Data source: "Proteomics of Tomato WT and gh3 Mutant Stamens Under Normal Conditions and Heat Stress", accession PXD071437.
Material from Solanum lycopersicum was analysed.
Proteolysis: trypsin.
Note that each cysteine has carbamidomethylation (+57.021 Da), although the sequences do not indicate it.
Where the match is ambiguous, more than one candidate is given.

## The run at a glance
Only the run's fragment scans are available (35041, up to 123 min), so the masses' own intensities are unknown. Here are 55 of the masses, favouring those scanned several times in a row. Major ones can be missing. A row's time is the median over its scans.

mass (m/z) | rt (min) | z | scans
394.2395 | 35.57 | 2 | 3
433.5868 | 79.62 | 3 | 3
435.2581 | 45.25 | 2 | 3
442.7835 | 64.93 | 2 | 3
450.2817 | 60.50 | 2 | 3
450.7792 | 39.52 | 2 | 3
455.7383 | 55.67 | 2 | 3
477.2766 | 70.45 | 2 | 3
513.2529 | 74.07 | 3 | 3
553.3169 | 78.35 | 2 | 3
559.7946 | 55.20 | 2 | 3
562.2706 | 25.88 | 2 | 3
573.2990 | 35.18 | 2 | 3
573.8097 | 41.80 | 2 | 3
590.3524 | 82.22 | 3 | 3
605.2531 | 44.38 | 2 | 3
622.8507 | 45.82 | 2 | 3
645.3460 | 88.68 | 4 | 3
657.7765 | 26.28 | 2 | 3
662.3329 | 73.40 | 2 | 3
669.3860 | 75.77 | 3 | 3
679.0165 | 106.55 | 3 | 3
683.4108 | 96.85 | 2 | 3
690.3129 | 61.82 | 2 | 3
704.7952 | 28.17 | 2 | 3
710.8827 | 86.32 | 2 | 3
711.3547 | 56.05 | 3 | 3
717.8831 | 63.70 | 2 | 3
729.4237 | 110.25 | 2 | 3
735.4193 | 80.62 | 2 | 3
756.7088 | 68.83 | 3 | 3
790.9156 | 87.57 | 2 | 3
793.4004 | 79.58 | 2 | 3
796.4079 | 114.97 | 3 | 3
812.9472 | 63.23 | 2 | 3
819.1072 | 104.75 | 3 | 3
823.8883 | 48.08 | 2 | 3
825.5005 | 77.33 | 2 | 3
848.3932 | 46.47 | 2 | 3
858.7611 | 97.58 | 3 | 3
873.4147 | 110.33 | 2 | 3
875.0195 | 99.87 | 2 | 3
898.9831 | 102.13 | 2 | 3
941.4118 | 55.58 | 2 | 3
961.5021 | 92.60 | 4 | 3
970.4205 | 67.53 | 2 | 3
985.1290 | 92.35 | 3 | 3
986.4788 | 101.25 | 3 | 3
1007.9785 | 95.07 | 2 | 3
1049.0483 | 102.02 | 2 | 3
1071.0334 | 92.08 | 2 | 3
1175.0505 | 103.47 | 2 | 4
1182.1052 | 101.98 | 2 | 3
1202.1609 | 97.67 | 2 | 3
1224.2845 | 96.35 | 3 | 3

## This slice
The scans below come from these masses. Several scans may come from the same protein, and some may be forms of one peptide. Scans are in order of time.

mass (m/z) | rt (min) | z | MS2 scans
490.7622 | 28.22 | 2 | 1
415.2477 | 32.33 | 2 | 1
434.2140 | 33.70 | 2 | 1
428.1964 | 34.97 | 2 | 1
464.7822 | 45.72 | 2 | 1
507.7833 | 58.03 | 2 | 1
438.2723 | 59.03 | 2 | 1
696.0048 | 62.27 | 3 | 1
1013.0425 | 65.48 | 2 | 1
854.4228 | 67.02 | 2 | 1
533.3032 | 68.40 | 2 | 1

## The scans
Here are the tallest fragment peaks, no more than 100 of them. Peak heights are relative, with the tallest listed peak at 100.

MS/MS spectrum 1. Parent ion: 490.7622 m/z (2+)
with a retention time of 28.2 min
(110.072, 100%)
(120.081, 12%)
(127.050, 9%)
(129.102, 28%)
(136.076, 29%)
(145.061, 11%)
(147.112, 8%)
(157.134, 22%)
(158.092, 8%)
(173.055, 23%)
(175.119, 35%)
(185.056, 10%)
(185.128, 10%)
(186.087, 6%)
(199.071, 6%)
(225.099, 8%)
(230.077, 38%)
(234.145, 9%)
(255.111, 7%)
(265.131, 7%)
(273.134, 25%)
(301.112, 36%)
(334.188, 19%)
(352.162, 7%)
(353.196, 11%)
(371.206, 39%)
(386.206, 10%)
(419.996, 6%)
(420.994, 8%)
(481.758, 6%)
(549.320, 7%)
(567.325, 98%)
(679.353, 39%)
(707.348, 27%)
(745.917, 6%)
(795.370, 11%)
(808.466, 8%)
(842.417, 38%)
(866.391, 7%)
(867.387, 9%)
Best hit: no peptide assigned

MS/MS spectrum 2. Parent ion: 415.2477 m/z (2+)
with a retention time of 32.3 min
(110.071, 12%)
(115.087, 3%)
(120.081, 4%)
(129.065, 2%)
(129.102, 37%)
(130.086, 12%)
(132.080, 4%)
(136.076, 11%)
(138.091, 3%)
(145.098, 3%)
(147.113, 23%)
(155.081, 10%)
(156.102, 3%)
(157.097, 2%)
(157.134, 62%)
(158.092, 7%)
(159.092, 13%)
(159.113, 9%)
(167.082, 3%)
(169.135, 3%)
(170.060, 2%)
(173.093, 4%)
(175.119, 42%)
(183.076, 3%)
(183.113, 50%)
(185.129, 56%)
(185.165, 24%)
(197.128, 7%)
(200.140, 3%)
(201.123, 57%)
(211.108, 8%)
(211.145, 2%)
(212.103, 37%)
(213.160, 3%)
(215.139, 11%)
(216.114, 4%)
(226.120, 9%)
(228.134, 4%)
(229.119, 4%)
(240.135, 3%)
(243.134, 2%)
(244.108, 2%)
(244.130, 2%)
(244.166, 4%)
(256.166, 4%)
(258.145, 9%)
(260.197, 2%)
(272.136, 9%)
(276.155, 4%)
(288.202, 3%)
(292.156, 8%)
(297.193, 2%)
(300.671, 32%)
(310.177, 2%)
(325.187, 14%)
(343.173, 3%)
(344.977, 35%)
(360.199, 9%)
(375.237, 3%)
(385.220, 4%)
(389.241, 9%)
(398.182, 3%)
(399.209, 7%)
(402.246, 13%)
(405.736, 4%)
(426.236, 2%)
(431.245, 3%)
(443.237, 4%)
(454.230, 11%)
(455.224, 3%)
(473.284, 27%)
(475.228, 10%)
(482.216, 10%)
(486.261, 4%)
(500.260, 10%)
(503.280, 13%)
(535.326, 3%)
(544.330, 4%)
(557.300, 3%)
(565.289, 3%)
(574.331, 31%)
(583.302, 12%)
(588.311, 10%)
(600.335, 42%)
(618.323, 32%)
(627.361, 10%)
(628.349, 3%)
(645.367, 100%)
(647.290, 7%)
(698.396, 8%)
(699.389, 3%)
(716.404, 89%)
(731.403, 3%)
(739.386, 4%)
Best hit: IAATALNR [0.99]
Source protein: Enoyl reductase (ER) domain-containing protein (LOC101268548, A0A3Q7F479)
What each peak is:
ion	m/z
a2	157.134
y1-NH3	158.092
y1	175.119
b2	185.129
int AAT-H2O	226.120
int AAT	244.130
b3	256.166
y2-NH3	272.136
y3-NH3	385.220
y3	402.246
y4	473.284
y5-NH3	557.300
y5	574.331
y6-H2O	627.361
y6	645.367
y7-H2O	698.396
y7	716.404

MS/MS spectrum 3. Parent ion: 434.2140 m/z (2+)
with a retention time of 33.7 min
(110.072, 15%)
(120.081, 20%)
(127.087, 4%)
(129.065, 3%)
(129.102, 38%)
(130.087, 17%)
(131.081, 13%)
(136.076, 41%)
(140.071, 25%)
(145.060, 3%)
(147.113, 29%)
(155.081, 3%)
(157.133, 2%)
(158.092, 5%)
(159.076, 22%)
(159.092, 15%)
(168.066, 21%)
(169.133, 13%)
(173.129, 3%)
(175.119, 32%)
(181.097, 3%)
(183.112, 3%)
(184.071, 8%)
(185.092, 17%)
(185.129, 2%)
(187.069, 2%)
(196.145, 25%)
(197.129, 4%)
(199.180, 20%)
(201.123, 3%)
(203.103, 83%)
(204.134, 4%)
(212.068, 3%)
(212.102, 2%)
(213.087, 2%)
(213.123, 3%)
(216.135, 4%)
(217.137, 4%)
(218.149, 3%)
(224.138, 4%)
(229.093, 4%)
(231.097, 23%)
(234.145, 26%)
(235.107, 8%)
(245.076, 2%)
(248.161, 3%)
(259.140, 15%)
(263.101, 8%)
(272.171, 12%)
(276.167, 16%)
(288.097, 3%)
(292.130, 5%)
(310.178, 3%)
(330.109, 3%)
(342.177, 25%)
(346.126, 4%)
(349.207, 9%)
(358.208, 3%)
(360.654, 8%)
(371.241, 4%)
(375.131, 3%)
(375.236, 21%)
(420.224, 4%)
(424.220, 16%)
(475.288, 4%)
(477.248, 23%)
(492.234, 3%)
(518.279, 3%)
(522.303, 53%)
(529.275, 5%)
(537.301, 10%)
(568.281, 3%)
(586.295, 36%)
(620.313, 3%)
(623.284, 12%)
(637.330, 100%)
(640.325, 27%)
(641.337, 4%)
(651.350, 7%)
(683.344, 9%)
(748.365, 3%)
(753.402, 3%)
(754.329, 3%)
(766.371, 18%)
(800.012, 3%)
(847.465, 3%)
Best hit: TEDFVTR [0.99]
Source protein: Enoyl reductase (ER) domain-containing protein (LOC101268548, A0A3Q7F479)
What each peak is:
ion	m/z
imm F	120.081
y1-NH3	158.092
y1	175.119
a2	203.103
b2-H2O	213.087
b2	231.097
y2-NH3	259.140
y2	276.167
b3	346.126
y3-NH3	358.208
y3	375.236
y4	522.303
y5	637.330
y6-H2O	748.365
y6	766.371

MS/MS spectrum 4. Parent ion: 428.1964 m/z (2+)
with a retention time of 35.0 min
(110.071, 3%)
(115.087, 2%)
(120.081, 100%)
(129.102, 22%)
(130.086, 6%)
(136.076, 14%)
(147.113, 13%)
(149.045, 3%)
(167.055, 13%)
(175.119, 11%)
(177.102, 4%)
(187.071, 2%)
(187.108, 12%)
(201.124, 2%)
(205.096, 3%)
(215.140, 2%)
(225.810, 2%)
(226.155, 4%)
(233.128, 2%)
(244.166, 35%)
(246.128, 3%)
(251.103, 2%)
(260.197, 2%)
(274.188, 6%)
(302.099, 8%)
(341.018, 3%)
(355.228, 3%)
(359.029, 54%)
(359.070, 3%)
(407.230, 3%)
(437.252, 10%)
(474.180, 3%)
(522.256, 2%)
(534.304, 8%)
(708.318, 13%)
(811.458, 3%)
Best hit: FGEDYPK [0.99]
Source protein: Steroid 5-alpha-reductase DET2 (DET2, Q5K2N1)
What each peak is:
ion	m/z
imm F	120.081
y1-H2O	129.102
y1-NH3	130.086
imm Y	136.076
y1	147.113
a2	177.102
int GE	187.071
b2	205.096
y2-H2O	226.155
y2	244.166
int GED	302.099
y3	407.230
y4	522.256
y6	708.318

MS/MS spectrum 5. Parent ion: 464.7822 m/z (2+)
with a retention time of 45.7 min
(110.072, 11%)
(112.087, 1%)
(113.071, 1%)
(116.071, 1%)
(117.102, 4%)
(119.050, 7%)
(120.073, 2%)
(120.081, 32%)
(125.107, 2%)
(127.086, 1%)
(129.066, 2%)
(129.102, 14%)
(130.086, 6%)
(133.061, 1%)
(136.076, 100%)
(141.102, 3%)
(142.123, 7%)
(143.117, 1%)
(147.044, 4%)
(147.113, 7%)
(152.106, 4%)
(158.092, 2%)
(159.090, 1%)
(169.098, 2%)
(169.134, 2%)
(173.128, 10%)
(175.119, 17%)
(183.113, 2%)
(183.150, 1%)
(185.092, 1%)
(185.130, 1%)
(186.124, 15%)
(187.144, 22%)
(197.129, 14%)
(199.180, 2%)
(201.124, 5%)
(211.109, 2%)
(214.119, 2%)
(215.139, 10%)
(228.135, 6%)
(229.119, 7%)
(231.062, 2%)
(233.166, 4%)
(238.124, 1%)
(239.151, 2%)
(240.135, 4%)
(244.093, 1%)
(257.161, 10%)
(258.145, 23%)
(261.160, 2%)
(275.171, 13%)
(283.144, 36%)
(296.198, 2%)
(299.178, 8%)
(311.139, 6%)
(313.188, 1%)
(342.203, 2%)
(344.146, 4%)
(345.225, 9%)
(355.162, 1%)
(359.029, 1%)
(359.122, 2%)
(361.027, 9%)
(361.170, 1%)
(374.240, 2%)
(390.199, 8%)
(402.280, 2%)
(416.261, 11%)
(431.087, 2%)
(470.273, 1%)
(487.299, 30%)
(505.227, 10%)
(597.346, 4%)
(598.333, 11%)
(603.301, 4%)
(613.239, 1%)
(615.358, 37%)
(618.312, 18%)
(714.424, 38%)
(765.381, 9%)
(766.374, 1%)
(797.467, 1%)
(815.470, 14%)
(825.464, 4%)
Best hit: LTVQAAGLR [0.99]
Source protein: Enoyl reductase (ER) domain-containing protein (LOC101268548, A0A3Q7F479)
What each peak is:
ion	m/z
imm R-NH3	112.087
y1-NH3	158.092
y1	175.119
a2	187.144
b2-H2O	197.129
b2	215.139
b3-H2O	296.198
int AAGL	313.188
y3	345.225
y4	416.261
y5-NH3	470.273
y5	487.299
y6-NH3	598.333
y6	615.358
y7	714.424
y8-H2O	797.467
y8	815.470
Probably mixed in: YFLDDQK/2 at m/z 464.72, with y1 147.113, y2 275.171, b2 311.139, y3 390.199, y4 505.227, y5 618.312, y6 765.381

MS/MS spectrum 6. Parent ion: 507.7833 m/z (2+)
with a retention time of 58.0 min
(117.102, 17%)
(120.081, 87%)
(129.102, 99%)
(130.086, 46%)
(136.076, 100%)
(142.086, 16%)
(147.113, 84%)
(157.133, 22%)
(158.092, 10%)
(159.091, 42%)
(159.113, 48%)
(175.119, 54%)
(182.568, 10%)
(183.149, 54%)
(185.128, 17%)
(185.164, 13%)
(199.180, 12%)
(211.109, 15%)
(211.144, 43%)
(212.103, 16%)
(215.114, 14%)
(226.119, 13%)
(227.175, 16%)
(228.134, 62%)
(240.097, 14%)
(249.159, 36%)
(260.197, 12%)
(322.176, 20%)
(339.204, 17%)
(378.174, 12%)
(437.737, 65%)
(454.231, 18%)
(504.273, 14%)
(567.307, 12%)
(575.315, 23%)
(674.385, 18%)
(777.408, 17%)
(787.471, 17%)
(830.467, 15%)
Best hit: unassigned

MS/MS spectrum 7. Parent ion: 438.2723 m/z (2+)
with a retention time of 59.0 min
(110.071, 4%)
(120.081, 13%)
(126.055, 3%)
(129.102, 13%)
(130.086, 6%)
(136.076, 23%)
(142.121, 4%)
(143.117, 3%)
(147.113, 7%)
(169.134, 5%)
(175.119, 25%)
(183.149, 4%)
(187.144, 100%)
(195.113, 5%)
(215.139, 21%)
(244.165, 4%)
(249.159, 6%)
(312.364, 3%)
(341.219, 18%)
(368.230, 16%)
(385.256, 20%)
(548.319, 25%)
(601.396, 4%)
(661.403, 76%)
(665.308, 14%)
Best hit: TIIYPLR [0.95]
Source protein: Steroid 5-alpha-reductase DET2 (DET2, Q5K2N1)
What each peak is:
ion	m/z
imm Y	136.076
y1	175.119
a2	187.144
b2	215.139
y3-NH3	368.230
y3	385.256
y4	548.319
y5	661.403

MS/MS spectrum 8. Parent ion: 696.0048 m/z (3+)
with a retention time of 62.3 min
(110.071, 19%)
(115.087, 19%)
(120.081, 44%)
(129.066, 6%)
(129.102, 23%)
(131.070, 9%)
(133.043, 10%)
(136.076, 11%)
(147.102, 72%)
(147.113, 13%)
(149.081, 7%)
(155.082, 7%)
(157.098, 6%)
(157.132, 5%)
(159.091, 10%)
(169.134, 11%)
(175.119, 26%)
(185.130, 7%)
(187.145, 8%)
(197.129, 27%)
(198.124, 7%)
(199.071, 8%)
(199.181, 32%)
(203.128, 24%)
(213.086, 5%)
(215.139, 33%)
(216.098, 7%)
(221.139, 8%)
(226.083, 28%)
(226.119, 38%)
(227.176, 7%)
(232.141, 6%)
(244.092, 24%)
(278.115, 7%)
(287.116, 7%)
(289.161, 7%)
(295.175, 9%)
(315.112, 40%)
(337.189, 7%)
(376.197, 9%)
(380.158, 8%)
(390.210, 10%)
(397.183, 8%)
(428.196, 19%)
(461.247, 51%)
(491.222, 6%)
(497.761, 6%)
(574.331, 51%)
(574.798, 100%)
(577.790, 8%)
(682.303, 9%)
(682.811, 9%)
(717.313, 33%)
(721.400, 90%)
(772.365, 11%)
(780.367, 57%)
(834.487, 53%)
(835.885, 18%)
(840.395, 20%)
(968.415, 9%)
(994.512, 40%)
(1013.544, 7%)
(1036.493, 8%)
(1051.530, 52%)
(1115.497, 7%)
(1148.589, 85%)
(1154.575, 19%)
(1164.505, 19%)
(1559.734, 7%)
Best hit: LTSPQPVFTFNHPEDSNR [0.99]
Source protein: Protein arginine N-methyltransferase (A0A3Q7HJF8)
What each peak is:
ion	m/z
imm H	110.071
imm F	120.081
y1	175.119
a2	187.145
b2-H2O	197.129
b2	215.139
y2	289.161
y3	376.197
y4	491.222
y11^2+	682.303
y11^2+ isotope	682.811
y6	717.313
y13^2+	780.367
y14-NH3^2+	835.885
y8	968.415
y9	1115.497
y13	1559.734

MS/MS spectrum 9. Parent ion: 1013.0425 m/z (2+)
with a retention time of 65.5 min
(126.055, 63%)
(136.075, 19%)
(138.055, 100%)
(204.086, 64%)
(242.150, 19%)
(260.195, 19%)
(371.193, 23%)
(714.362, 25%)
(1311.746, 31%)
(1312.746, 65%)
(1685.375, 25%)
Best hit: LQEVEDPQIKDDEILIK [0.90]
Source protein: Enoyl reductase (ER) domain-containing protein (LOC101268548, A0A3Q7F479)
What each peak is:
ion	m/z
b2	242.150
y2	260.195
b3	371.193
y11	1311.746

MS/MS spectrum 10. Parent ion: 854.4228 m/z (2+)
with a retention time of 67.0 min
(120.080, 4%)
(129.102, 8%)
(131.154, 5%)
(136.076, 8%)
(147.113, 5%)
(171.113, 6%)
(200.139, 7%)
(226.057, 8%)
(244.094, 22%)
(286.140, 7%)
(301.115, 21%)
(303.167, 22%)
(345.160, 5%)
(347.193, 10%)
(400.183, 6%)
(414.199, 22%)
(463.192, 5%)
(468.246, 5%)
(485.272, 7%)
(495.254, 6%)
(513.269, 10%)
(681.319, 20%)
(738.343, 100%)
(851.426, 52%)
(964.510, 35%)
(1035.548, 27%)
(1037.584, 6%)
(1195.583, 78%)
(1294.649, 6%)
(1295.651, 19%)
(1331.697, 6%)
Best hit: IGDQVCALIGGGGYAEK [0.99]
Source protein: Enoyl reductase (ER) domain-containing protein (LOC101268548, A0A3Q7F479)
What each peak is:
ion	m/z
y1-H2O	129.102
imm Y	136.076
y1	147.113
b2	171.113
int DQ	244.094
b3	286.140
int GDQ	301.115
int CAL	345.160
y3	347.193
int GDQV	400.183
b4	414.199
a5	485.272
b5-H2O	495.254
b5	513.269
y7	681.319
y8	738.343
y9	851.426
y10	964.510
y11	1035.548
y12	1195.583
y13	1294.649

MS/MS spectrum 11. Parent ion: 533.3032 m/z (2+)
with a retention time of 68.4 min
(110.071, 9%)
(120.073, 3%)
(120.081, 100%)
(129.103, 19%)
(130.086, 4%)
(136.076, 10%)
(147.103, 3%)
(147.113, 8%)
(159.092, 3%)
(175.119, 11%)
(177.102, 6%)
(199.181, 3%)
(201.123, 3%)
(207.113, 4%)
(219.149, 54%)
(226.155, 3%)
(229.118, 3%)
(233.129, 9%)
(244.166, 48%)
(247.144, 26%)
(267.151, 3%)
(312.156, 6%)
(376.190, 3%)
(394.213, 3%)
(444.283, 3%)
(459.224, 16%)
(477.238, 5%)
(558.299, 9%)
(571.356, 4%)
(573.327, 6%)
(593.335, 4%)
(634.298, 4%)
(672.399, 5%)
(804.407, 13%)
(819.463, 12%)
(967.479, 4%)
Best hit: VFFVETVPK [0.99]
Source protein: RING-type domain-containing protein (A0A3Q7GIB5)
What each peak is:
ion	m/z
imm F	120.081
y1-H2O	129.103
y1-NH3	130.086
y1	147.113
int TV	201.123
a2	219.149
y2-H2O	226.155
int VE	229.118
y2	244.166
b2	247.144
int FVE	376.190
b3	394.213
y4	444.283
int FVET	477.238
y5	573.327
y6	672.399
y7	819.463

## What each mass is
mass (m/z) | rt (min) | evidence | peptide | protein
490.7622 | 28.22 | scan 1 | no label | -
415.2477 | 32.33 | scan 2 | IAATALNR | Enoyl reductase (ER) domain-containing protein (A0A3Q7F479)
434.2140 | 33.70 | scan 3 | TEDFVTR | Enoyl reductase (ER) domain-containing protein (A0A3Q7F479)
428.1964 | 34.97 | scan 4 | FGEDYPK | DET2
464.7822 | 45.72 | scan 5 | LTVQAAGLR | Enoyl reductase (ER) domain-containing protein (A0A3Q7F479)
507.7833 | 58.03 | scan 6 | no label | -
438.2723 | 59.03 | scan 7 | TIIYPLR | DET2
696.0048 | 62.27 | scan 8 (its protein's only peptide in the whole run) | LTSPQPVFTFNHPEDSNR | Protein arginine N-methyltransferase (A0A3Q7HJF8) (rests on one peptide)
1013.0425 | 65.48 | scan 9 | LQEVEDPQIKDDEILIK | Enoyl reductase (ER) domain-containing protein (A0A3Q7F479)
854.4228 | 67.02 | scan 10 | IGDQVCALIGGGGYAEK | Enoyl reductase (ER) domain-containing protein (A0A3Q7F479)
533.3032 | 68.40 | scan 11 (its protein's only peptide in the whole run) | VFFVETVPK | RING-type domain-containing protein (A0A3Q7GIB5) (rests on one peptide)

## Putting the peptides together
- Scans 2, 3, 5, 9 and 10: 5 peptides of Enoyl reductase (ER) domain-containing protein (LOC101268548, A0A3Q7F479). These scans cover residues 17-41, 81-97, 193-199 and 257-265 of its 325 residues.
- Scans 4 and 7: 2 peptides of Steroid 5-alpha-reductase DET2 (DET2, Q5K2N1). These scans cover residues 94-100 and 241-247 of its 257 residues.